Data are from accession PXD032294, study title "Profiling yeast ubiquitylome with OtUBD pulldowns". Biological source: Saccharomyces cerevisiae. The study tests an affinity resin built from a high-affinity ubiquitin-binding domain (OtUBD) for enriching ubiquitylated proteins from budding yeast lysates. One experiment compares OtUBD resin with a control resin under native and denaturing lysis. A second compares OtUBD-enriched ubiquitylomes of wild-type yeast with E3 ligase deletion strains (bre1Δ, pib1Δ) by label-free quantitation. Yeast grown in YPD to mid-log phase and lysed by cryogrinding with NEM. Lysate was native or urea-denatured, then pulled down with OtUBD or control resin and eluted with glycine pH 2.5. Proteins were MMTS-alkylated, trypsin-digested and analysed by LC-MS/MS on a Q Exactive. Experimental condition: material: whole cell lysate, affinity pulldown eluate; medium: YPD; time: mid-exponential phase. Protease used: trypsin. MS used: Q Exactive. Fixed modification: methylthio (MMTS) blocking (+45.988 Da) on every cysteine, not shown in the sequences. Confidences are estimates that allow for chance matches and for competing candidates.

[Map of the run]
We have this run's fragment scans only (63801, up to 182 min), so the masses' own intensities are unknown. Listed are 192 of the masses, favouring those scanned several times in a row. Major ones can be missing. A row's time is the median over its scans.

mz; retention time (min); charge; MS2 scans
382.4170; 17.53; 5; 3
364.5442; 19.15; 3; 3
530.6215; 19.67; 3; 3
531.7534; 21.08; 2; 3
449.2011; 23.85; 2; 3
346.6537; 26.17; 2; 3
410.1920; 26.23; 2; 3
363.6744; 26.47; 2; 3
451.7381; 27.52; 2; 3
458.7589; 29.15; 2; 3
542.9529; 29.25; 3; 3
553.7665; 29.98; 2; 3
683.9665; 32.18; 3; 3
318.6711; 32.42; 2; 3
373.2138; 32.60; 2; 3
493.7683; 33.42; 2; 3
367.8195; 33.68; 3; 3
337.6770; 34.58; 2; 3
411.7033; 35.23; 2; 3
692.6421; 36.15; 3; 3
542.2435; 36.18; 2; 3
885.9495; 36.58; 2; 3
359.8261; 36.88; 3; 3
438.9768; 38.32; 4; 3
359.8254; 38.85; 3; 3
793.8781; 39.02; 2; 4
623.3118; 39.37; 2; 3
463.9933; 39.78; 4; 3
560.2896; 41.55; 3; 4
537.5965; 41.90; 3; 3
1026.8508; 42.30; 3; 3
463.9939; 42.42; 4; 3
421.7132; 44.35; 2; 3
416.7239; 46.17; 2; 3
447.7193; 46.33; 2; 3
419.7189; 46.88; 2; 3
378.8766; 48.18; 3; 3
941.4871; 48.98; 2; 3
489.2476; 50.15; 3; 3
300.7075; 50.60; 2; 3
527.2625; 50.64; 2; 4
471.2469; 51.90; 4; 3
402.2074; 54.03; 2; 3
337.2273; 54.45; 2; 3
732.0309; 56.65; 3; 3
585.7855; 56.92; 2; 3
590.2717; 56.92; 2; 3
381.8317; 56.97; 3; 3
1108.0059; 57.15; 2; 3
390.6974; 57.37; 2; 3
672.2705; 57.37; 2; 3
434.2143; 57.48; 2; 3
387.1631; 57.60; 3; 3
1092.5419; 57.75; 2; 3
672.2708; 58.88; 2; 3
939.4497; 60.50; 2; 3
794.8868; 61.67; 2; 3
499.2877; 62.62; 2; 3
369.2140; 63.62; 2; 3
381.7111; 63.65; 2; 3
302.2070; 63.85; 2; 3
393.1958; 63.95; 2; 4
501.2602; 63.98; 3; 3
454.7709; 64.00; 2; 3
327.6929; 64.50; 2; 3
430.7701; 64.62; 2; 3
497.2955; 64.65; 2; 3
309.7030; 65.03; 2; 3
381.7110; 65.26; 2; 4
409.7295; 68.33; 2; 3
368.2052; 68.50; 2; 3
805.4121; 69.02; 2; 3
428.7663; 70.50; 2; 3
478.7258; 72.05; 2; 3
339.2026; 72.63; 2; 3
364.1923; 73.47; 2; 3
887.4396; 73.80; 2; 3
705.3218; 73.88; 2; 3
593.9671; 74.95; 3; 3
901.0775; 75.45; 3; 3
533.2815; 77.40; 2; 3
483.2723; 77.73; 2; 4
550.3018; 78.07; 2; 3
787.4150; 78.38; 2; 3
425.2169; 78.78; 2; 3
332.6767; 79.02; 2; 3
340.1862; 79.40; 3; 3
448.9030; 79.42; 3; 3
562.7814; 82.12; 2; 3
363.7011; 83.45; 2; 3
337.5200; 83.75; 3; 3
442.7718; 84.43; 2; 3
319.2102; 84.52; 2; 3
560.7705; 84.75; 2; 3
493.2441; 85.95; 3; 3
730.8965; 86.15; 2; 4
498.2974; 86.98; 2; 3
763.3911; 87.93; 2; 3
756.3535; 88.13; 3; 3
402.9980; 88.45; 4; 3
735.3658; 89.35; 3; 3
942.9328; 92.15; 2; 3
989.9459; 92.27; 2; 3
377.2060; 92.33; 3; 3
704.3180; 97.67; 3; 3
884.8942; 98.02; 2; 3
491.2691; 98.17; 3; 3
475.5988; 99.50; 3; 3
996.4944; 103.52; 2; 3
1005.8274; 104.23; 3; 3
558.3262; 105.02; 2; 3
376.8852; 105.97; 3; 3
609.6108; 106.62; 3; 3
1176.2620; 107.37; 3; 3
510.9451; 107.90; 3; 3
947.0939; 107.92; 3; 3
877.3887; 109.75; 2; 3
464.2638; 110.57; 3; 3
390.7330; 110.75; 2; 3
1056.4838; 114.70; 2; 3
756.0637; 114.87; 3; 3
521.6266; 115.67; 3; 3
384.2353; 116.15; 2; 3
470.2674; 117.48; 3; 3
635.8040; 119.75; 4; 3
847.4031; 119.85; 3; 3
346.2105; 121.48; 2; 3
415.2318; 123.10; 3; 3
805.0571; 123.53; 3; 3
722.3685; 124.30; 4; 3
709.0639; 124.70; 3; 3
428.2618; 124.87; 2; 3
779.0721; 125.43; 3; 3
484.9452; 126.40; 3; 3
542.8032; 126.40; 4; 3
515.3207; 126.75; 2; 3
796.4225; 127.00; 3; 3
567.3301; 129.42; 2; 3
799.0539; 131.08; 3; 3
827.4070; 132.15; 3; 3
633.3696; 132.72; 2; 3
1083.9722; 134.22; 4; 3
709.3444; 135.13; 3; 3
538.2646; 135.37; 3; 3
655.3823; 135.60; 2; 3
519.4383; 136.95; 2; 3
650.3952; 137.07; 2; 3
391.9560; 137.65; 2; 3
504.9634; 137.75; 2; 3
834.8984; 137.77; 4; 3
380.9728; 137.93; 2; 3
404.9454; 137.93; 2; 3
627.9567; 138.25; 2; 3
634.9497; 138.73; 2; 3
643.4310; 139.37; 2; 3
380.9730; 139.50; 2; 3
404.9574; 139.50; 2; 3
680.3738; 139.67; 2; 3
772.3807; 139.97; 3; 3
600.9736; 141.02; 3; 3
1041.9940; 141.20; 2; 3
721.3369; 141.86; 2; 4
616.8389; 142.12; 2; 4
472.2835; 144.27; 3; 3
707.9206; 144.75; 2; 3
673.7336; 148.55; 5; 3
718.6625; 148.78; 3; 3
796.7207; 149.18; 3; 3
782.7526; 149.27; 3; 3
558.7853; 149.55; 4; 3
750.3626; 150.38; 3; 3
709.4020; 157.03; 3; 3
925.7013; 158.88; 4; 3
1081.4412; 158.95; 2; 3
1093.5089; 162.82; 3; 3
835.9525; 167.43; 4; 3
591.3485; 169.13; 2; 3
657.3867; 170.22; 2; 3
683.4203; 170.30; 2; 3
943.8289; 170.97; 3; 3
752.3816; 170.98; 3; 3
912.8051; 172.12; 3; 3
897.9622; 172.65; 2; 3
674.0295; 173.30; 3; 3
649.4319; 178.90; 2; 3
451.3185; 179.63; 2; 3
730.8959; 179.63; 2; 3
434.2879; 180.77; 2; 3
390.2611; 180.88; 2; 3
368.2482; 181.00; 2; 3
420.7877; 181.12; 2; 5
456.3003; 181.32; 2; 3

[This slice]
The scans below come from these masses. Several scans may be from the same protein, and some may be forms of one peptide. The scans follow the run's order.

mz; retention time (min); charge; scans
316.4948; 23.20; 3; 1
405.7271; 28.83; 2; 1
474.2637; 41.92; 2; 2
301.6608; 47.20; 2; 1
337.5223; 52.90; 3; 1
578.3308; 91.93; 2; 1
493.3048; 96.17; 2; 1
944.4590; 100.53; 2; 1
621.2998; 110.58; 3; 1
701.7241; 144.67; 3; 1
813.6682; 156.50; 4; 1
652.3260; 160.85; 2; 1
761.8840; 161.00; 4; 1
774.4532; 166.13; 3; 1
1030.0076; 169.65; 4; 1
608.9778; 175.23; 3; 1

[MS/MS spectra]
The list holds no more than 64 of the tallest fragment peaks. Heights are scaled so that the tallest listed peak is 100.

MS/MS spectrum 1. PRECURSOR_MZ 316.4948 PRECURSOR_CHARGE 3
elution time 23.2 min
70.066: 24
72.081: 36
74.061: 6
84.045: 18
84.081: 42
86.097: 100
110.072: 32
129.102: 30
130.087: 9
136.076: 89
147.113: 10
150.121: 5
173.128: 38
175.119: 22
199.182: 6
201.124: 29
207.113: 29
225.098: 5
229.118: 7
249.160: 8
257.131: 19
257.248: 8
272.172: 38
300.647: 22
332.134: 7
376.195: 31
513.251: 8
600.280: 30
Assignments:
175.119,y1 +R
376.195,y3 +SN
513.251,y4 +H
257.131,y4 2+
600.280,y5 +S
300.647,y5 2+
207.113,a2
173.128,int. LS-CO
201.124,int. LS
225.098,int. SH
86.097,immonium L/I
110.072,immonium H
136.076,immonium Y
Likeliest peptide: AYLSHSNR
Confidence: secure, 98%
From: Cop9 signalosome complex subunit 12 (CSN12, P47130)

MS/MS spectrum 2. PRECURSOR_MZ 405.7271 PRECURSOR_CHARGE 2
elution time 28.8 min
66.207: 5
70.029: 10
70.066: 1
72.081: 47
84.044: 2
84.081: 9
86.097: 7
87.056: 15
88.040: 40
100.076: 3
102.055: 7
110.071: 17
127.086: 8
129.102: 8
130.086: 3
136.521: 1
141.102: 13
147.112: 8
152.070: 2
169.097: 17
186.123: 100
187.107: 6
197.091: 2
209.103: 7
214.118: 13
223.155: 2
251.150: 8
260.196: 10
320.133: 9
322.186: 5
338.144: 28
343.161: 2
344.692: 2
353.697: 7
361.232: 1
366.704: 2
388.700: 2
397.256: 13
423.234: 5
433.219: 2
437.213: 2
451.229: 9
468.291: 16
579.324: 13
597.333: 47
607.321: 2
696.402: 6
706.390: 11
Assignments:
147.112,y1 +K
260.196,y2 +L
397.256,y3 +H
468.291,y4 +A
597.333,y5 +E
696.402,y6 +V
214.118,b2 +NV
343.161,b3 +E
129.102,y1-H2O
130.086,y1-NH3
579.324,y5-H2O
197.091,b2-NH3
87.056,a1
186.123,a2
209.103,int. AH
223.155,int. HL-CO
251.150,int. HL
320.133,int. EAH-H2O
322.186,int. AHL
338.144,int. EAH
437.213,int. VEAH
451.229,int. EAHL
72.081,immonium V
84.044,immonium E-H2O
84.081,immonium K-NH3
86.097,immonium L/I
102.055,immonium E
110.071,immonium H
Likeliest peptide: NVEAHLK
Confidence: secure, 99%
From: ATP-dependent 6-phosphofructokinase subunit beta (PFK2, P16862)

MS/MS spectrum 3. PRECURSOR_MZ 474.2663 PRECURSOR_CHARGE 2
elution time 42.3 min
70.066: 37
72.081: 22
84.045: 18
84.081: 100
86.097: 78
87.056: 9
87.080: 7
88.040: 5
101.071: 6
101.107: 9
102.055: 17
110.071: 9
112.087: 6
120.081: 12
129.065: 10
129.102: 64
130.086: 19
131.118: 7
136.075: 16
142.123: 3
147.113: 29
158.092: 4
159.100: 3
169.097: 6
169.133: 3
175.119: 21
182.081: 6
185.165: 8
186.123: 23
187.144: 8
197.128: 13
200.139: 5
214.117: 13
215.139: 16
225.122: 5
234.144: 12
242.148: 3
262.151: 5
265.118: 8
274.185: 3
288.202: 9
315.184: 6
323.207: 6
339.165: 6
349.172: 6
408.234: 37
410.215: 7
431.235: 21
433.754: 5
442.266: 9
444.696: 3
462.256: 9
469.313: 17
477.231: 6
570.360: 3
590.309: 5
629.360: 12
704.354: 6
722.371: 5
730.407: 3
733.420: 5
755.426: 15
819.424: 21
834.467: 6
Assignments:
147.113,y1 +K
462.256,y4 +ESV
722.371,y6 +LM(ox)
819.424,y7 +P
410.215,y7 2+
129.102,y1-H2O
130.086,y1-NH3
704.354,y6-H2O
755.426,y7-CH4SO
101.107,a1
442.266,precursor-CH4SO 2+
70.066,immonium P
72.081,immonium V
84.045,immonium E-H2O
84.081,immonium K-NH3
86.097,immonium L/I
102.055,immonium E
Likeliest peptide: KPLM(ox)ESVK
Confidence: secure, 98%
From: ATP-dependent 6-phosphofructokinase subunit beta (PFK2, P16862)

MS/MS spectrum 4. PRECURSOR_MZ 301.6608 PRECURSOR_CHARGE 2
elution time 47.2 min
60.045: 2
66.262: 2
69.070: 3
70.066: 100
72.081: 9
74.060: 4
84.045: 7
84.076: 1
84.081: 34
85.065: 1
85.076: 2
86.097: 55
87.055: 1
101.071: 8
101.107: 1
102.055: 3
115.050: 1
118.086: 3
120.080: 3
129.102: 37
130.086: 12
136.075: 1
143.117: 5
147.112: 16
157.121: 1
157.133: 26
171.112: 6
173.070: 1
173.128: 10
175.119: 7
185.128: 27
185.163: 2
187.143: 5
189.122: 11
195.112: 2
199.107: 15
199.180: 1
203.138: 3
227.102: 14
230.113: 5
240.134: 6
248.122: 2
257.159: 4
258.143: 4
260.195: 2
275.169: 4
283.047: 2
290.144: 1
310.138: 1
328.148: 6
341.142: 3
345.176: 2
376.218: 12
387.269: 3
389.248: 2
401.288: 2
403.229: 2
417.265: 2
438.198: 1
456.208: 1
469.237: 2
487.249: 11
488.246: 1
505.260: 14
Assignments: nothing assigned
Likeliest peptide: unknown

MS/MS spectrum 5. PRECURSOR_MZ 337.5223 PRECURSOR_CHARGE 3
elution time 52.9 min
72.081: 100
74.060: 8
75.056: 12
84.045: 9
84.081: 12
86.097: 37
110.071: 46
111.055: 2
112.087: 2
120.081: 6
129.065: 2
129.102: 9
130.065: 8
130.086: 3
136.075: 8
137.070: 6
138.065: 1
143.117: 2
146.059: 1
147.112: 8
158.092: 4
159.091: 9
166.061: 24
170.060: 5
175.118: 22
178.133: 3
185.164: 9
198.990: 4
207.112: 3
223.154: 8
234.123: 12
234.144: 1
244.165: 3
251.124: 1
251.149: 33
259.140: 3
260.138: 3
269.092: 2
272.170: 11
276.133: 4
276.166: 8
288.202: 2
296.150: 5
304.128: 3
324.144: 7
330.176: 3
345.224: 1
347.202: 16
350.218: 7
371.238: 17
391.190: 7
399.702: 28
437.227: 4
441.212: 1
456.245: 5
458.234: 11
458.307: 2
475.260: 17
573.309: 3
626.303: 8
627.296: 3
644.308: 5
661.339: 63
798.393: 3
Assignments:
175.118,y1 +R
276.166,y2 +T
347.202,y3 +A
475.260,y4 +Q
661.339,y5 +W
798.393,y6 +H
399.702,y6 2+
456.245,y7 2+ +I
350.218,b3 +VIH
158.092,y1-NH3
259.140,y2-NH3
330.176,y3-NH3
458.234,y4-NH3
644.308,y5-NH3
391.190,y6-NH3 2+
185.164,a2
223.154,int. IH-CO
251.149,int. IH
296.150,int. HW-CO
324.144,int. HW
437.227,int. IHW
72.081,immonium V
74.060,immonium T
84.045,immonium Q-NH3
86.097,immonium L/I
110.071,immonium H
112.087,immonium R-NH3
159.091,immonium W
Likeliest peptide: VIHWQATR
Confidence: secure, 99%
From: ATP-dependent 6-phosphofructokinase subunit beta (PFK2, P16862)

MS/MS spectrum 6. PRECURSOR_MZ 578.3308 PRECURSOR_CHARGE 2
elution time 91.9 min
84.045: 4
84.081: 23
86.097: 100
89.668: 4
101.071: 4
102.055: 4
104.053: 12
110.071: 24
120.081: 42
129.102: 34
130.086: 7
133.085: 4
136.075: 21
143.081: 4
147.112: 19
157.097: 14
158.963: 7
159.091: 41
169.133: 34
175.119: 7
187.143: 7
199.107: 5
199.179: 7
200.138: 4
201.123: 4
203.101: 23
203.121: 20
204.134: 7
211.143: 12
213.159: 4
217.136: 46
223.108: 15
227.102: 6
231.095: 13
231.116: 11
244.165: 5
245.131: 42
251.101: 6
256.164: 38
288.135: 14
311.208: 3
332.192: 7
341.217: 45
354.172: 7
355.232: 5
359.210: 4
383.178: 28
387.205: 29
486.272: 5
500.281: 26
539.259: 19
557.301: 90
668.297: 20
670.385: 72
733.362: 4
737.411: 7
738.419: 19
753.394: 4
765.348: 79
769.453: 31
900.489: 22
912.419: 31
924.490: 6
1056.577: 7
Assignments:
147.112,y1 +K
204.134,y2 +G
332.192,y4 +GA
500.281,y6 +PA
557.301,y7 +G
670.385,y8 +L
769.453,y9 +V
900.489,y10 +M
1056.577,y12 +GV
157.097,b2 +VG
256.164,b3 +V
387.205,b4 +M
486.272,b5 +V
130.086,y1-NH3
129.102,a2
359.210,a4
203.121,int. VM-CO
213.159,int. VL
231.116,int. VM
288.135,int. GVM
84.081,immonium K-NH3
86.097,immonium L/I
104.053,immonium M
Likeliest peptide: VGVMVLGPAGAGK
Confidence: secure, 99%
From: GPN-loop GTPase 3 (GPN3, Q06543)

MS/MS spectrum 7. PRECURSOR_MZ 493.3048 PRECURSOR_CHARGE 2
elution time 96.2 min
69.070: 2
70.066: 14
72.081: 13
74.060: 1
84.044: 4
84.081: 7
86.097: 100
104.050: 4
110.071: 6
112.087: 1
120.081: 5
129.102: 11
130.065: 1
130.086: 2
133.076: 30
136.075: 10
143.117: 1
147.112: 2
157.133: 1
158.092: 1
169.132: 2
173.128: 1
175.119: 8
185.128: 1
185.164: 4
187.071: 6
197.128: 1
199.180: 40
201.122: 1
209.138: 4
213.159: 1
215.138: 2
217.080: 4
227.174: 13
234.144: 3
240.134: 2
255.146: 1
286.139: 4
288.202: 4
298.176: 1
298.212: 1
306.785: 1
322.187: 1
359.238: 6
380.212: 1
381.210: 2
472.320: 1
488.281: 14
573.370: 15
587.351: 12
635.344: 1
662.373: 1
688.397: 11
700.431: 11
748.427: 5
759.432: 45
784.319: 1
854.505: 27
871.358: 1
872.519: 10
Assignments:
175.119,y1 +R
359.238,y3 +IA
472.320,y4 +L
573.370,y5 +T
688.397,y6 +D
759.432,y7 +A
872.519,y8 +L
227.174,b2 +IL
298.212,b3 +A
158.092,y1-NH3
854.505,y8-H2O
199.180,a2
157.133,int. LA-CO
185.128,int. LA
197.128,int. TL-H2O
215.138,int. TL
217.080,int. DT
74.060,immonium T
86.097,immonium L/I
112.087,immonium R-NH3
Likeliest peptide: ILADTLIAR
Confidence: secure, 99%
From: Probable lipase MIL1 (MIL1, P43564)
Probably mixed in: EGVLVEALR, charge 2, m/z 493.29; its peaks: b2 187.071, b3 286.139, y2 288.202, y4 488.281, y5 587.351, y6 700.431

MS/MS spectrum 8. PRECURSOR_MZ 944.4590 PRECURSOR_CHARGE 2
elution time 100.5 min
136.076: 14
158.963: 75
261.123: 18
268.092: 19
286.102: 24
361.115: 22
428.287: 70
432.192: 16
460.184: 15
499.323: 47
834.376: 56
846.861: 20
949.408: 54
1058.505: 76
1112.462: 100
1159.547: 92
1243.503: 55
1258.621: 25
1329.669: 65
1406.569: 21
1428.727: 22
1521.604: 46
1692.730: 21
Assignments:
428.287,y4
499.323,y5 +A
1058.505,y11
1159.547,y12 +T
1258.621,y13 +V
1329.669,y14 +A
1428.727,y15 +V
361.115,b4
460.184,b5 +V
432.192,a5
Likeliest peptide: GMGDVVAVTGDGTNDAPALK
Confidence: probable, 90%
From: Calcium-transporting ATPase 2 (PMC1, P38929)

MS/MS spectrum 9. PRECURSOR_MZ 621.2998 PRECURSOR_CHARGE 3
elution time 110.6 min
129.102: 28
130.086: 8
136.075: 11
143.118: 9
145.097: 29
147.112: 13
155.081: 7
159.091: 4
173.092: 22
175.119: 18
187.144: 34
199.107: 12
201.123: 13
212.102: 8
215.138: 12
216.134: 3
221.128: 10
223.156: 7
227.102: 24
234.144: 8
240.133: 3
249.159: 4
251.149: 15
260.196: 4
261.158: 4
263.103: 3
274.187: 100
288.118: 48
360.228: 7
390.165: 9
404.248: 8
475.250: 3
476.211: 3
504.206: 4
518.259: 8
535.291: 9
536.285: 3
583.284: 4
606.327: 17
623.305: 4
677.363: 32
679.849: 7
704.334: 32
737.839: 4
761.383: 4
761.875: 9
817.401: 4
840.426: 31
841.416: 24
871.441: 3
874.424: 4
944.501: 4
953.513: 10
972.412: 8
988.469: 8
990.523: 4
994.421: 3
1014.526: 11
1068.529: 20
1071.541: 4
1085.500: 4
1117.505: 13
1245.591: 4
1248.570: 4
Assignments:
175.119,y1 +R
274.187,y2 +V
518.259,y4 +ED
704.334,y5 +W
988.469,y7 +FH
1117.505,y8 +E
1245.591,y9 +K
623.305,y9 2+
679.849,y10 2+ +I
761.383,y11 2+ +Y
583.284,y13 3+ +PE
212.102,b3 +GGP
504.206,b5 +EY
874.424,b8 +IKE
817.401,y12-NH3 2+
476.211,a5
390.165,int. PEY
136.075,immonium Y
159.091,immonium W
Likeliest peptide: GGPEYIKEFHWEDVR
Confidence: secure, 99%
From: ATP-dependent 6-phosphofructokinase subunit beta (PFK2, P16862)

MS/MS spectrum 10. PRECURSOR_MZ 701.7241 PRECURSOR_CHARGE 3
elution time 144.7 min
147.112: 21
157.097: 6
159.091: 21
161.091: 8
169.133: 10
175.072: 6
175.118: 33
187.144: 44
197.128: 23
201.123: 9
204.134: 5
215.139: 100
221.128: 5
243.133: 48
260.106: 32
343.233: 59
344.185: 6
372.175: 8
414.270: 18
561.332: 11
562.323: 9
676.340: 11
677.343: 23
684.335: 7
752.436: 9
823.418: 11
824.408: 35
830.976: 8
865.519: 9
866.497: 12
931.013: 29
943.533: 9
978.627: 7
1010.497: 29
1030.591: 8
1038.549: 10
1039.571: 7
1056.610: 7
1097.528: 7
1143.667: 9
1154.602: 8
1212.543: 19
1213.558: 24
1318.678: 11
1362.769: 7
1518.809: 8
Assignments:
147.112,y1 +K
343.233,y3 +PV
414.270,y4 +A
561.332,y5 +F
1362.769,y12
830.976,y15 2+ +AAR
866.497,y16 2+ +A
931.013,y17 2+ +E
243.133,b2 +LE
372.175,b3 +E
1038.549,b10
215.139,a2
344.185,a3
169.133,int. PV-CO
197.128,int. PV
201.123,int. LS
Likeliest peptide: LEEAAARPLSLEYVFAPVK
Confidence: secure, 99%
From: Cytosolic Fe-S cluster assembly factor NAR1 (NAR1, P23503)

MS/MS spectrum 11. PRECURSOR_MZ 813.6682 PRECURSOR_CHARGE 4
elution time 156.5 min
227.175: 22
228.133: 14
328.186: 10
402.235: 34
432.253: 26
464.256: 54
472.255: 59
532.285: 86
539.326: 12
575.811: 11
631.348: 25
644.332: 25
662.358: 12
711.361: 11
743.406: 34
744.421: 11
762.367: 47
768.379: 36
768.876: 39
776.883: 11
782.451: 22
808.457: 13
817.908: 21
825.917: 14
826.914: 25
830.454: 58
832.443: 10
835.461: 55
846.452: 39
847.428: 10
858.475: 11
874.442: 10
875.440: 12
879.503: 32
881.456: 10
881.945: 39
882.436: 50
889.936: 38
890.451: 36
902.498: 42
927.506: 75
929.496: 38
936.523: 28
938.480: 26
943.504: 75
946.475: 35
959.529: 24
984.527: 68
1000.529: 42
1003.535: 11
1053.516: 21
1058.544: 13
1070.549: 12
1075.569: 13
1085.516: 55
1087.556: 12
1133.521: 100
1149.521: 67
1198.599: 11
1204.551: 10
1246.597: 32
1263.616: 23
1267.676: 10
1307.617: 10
Assignments:
432.253,y4
662.358,y6 +MV
830.454,y8 +PA
927.506,y9 +P
464.256,y9 2+
984.527,y10 +G
1133.521,y11 +C
1246.597,y12 +I
328.186,b3 +DVI
835.461,b7
825.917,b15 2+
889.936,b16 2+ +Q
946.475,b17 2+ +I
Likeliest peptide: DVIKEHLPAATM(ox)DNVQILICGPPAMVASVR selected as M+1
Confidence: favoured, 75%
Lower-ranked matches: DVIKEHLPAATMDNVQILICGPPAM(ox)VASVR selected as M+1 (outside chance, 15%)
Localization is not certain.
From: NADH-cytochrome b5 reductase 1 (CBR1, P38626)

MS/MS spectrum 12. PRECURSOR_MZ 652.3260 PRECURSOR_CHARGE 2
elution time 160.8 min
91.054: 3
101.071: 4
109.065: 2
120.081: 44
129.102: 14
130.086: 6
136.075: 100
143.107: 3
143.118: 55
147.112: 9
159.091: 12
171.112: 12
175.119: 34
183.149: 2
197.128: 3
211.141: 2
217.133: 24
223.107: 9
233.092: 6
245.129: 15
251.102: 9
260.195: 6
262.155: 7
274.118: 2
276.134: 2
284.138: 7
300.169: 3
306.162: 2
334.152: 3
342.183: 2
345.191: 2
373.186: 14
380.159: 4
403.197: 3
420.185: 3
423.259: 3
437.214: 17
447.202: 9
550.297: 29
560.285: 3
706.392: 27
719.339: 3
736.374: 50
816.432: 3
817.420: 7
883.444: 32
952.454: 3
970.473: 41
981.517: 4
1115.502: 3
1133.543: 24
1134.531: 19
Assignments:
175.119,y1 +R
437.214,y3 +FD
550.297,y4 +I
736.374,y5 +W
883.444,y6 +F
970.473,y7 +S
1133.543,y8 +Y
171.112,b2 +GI
420.185,y3-NH3
403.197,b4-H2O
143.118,a2
223.107,int. YS-CO
233.092,int. YS-H2O
251.102,int. YS
300.169,int. WI
334.152,int. FW
120.081,immonium F
136.075,immonium Y
159.091,immonium W
Likeliest peptide: GIYSFWIFDR
Confidence: secure, 99%
From: Trafficking protein particle complex subunit BET5 (BET5, Q03630)

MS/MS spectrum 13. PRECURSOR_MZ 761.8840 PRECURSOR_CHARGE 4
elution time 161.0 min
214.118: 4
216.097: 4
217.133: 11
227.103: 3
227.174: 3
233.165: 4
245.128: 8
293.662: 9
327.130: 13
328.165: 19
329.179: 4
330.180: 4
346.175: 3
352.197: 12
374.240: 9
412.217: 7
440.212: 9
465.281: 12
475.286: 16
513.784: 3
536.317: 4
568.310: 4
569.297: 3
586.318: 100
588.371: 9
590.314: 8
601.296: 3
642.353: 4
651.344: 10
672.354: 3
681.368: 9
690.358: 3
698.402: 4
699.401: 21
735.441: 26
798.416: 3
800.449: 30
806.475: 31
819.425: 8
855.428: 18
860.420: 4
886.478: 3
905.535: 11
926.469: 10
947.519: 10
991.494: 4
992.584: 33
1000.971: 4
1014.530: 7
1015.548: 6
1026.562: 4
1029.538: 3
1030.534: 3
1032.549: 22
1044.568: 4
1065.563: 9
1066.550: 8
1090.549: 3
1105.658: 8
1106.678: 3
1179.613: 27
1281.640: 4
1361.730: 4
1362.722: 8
Assignments:
374.240,y3 +NLK
586.318,y5 +PD
293.662,y5 2+
699.401,y6 +I
800.449,y7 +T
947.519,y8 +F
1044.568,y9 +P
352.197,b3 +ITH
465.281,b4 +L
536.317,b5 +A
651.344,b6 +D
798.416,b7 +F
855.428,b8 +G
1065.563,b10 +PL
1281.640,b12 +TD
819.425,b15 2+ +KLD
926.469,b17 2+ +VD
1000.971,b18 2+ +C
568.310,y5-H2O
569.297,y5-NH3
1026.562,y9-H2O
513.784,y9-H2O 2+
217.133,int. PF-CO
245.128,int. PF
327.130,int. PDN
328.165,int. PFT-H2O
346.175,int. PFT
440.212,int. IPDN
Likeliest peptide: ITHLADFGPLTDKLDVDCPFTIPDNLK
Confidence: secure, 99%
From: Arrestin-related trafficking adapter 5 (ART5, P53244)

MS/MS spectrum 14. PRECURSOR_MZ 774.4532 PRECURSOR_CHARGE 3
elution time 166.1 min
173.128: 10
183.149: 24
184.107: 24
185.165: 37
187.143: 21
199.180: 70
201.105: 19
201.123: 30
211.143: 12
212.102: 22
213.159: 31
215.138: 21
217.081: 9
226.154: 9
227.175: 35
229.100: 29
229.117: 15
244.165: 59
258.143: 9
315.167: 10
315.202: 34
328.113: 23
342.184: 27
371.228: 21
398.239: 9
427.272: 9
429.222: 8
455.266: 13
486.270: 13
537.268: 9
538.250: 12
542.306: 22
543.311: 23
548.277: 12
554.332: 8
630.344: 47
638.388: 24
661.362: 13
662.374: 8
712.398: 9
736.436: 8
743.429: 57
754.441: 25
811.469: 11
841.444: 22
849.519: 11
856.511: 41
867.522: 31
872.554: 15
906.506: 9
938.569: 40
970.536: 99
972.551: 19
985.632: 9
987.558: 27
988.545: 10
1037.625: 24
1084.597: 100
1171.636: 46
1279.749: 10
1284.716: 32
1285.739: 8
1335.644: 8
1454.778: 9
Assignments:
244.165,y2 +PK
315.202,y3 +A
543.311,y5 +EV
630.344,y6 +S
743.429,y7 +I
856.511,y8 +L
987.558,y9 +M
1084.597,y10 +P
1171.636,y11 +S
1284.716,y12 +L
227.175,b2 +II
371.228,b4 +SG
754.441,b9
867.522,b10 +I
938.569,b11 +A
1037.625,b12 +V
226.154,y2-H2O
970.536,y9-NH3
736.436,b9-H2O
849.519,b10-H2O
199.180,a2
173.128,int. IS-CO
185.165,int. VL-CO
201.105,int. PM-CO
201.123,int. IS
213.159,int. VL
217.081,int. SE
229.100,int. PM
229.117,int. EV
258.143,int. ISG
315.167,int. SGLG
342.184,int. PML
455.266,int. PMLI
Likeliest peptide: IISGLGVGGIAVLSPMLISEVAPK
Confidence: probable, 85%
Lower-ranked matches: IISGIGVGGIAVLSPMLISEVAPK (outside chance, 15%)
I/L variants: identical fragment masses.
From: Low-affinity glucose transporter HXT3 (HXT3, P32466) (or a close relative)

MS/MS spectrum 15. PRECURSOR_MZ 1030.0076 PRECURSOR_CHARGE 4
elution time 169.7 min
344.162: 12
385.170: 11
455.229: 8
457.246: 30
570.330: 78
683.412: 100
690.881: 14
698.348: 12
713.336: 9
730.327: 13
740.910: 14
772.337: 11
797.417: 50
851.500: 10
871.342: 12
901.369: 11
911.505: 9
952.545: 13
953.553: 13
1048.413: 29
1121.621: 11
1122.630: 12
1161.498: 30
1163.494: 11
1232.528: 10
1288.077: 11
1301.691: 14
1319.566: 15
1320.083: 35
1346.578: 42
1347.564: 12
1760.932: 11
Assignments:
772.337,y6
901.369,y7 +E
1048.413,y8 +M(ox)
1161.498,y9 +L
1232.528,y10 +A
1346.578,y11 +N
730.327,y12 2+ +L
1319.566,y24 2+
457.246,b4
570.330,b5 +L
683.412,b6 +I
851.500,b8 +PA
952.545,b9 +T
344.162,int. PM(ox)V
385.170,int. PGTE
953.553,b9 iso1
Likeliest peptide: IPM(ox)VLIPATLSNNVPGTEYSLGSDTALNALM(ox)EYCDVVK
Confidence: probable, 90%
From: ATP-dependent 6-phosphofructokinase subunit beta (PFK2, P16862)

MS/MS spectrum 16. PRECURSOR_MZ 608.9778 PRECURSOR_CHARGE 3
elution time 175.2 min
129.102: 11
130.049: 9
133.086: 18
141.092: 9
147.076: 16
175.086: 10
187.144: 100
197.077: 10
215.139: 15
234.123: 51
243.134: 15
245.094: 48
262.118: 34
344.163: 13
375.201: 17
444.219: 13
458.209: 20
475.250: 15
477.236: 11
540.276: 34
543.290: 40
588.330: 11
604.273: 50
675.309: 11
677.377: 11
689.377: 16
Assignments:
147.076,y1 +Q
604.273,y5
675.309,y6 +A
262.118,b2 +NF
375.201,b3 +I
130.049,y1-NH3
540.276,y5-CH4SO
245.094,b2-NH3
444.219,b4-H2O
543.290,b5-H2O
234.123,a2
215.139,int. LE-CO
243.134,int. LE
344.163,int. PM(ox)V
458.209,int. PM(ox)VN
477.236,int. LESF
Likeliest peptide: NFISVLESFLAPM(ox)VNQ
Confidence: probable, 90%
From: Trafficking protein particle complex subunit BET5 (BET5, Q03630)

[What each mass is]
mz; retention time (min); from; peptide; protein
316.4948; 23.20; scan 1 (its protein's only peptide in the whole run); AYLSHSNR; CSN12 (rests on one peptide)
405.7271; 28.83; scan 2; NVEAHLK; PFK2
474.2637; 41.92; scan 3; KPLM(ox)ESVK; PFK2
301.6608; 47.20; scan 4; not assigned; -
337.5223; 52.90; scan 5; VIHWQATR; PFK2
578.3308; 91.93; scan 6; VGVMVLGPAGAGK; GPN3
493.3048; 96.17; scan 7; ILADTLIAR; MIL1
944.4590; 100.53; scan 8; GMGDVVAVTGDGTNDAPALK; PMC1
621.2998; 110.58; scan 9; GGPEYIKEFHWEDVR; PFK2
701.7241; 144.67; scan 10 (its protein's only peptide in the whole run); LEEAAARPLSLEYVFAPVK; NAR1 (rests on one peptide)
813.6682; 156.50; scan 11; DVIKEHLPAATM(ox)DNVQILICGPPAMVASVR selected as M+1 (site uncertain); CBR1
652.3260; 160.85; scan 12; GIYSFWIFDR; BET5
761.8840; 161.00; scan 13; ITHLADFGPLTDKLDVDCPFTIPDNLK; ART5
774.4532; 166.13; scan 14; IISGLGVGGIAVLSPMLISEVAPK; HXT3 (or a close relative)
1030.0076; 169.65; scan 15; IPM(ox)VLIPATLSNNVPGTEYSLGSDTALNALM(ox)EYCDVVK; PFK2
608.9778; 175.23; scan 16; NFISVLESFLAPM(ox)VNQ; BET5

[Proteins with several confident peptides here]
- Scans 2, 3, 5, 9 and 15: 5 peptides of ATP-dependent 6-phosphofructokinase subunit beta (PFK2, P16862). These scans cover residues 70-76, 242-256, 529-536, 708-745 and 939-946 of its 959 residues.
- Scans 12 and 16: 2 peptides of Trafficking protein particle complex subunit BET5 (BET5, Q03630). These scans cover residues 2-11 and 144-159 of its 159 residues.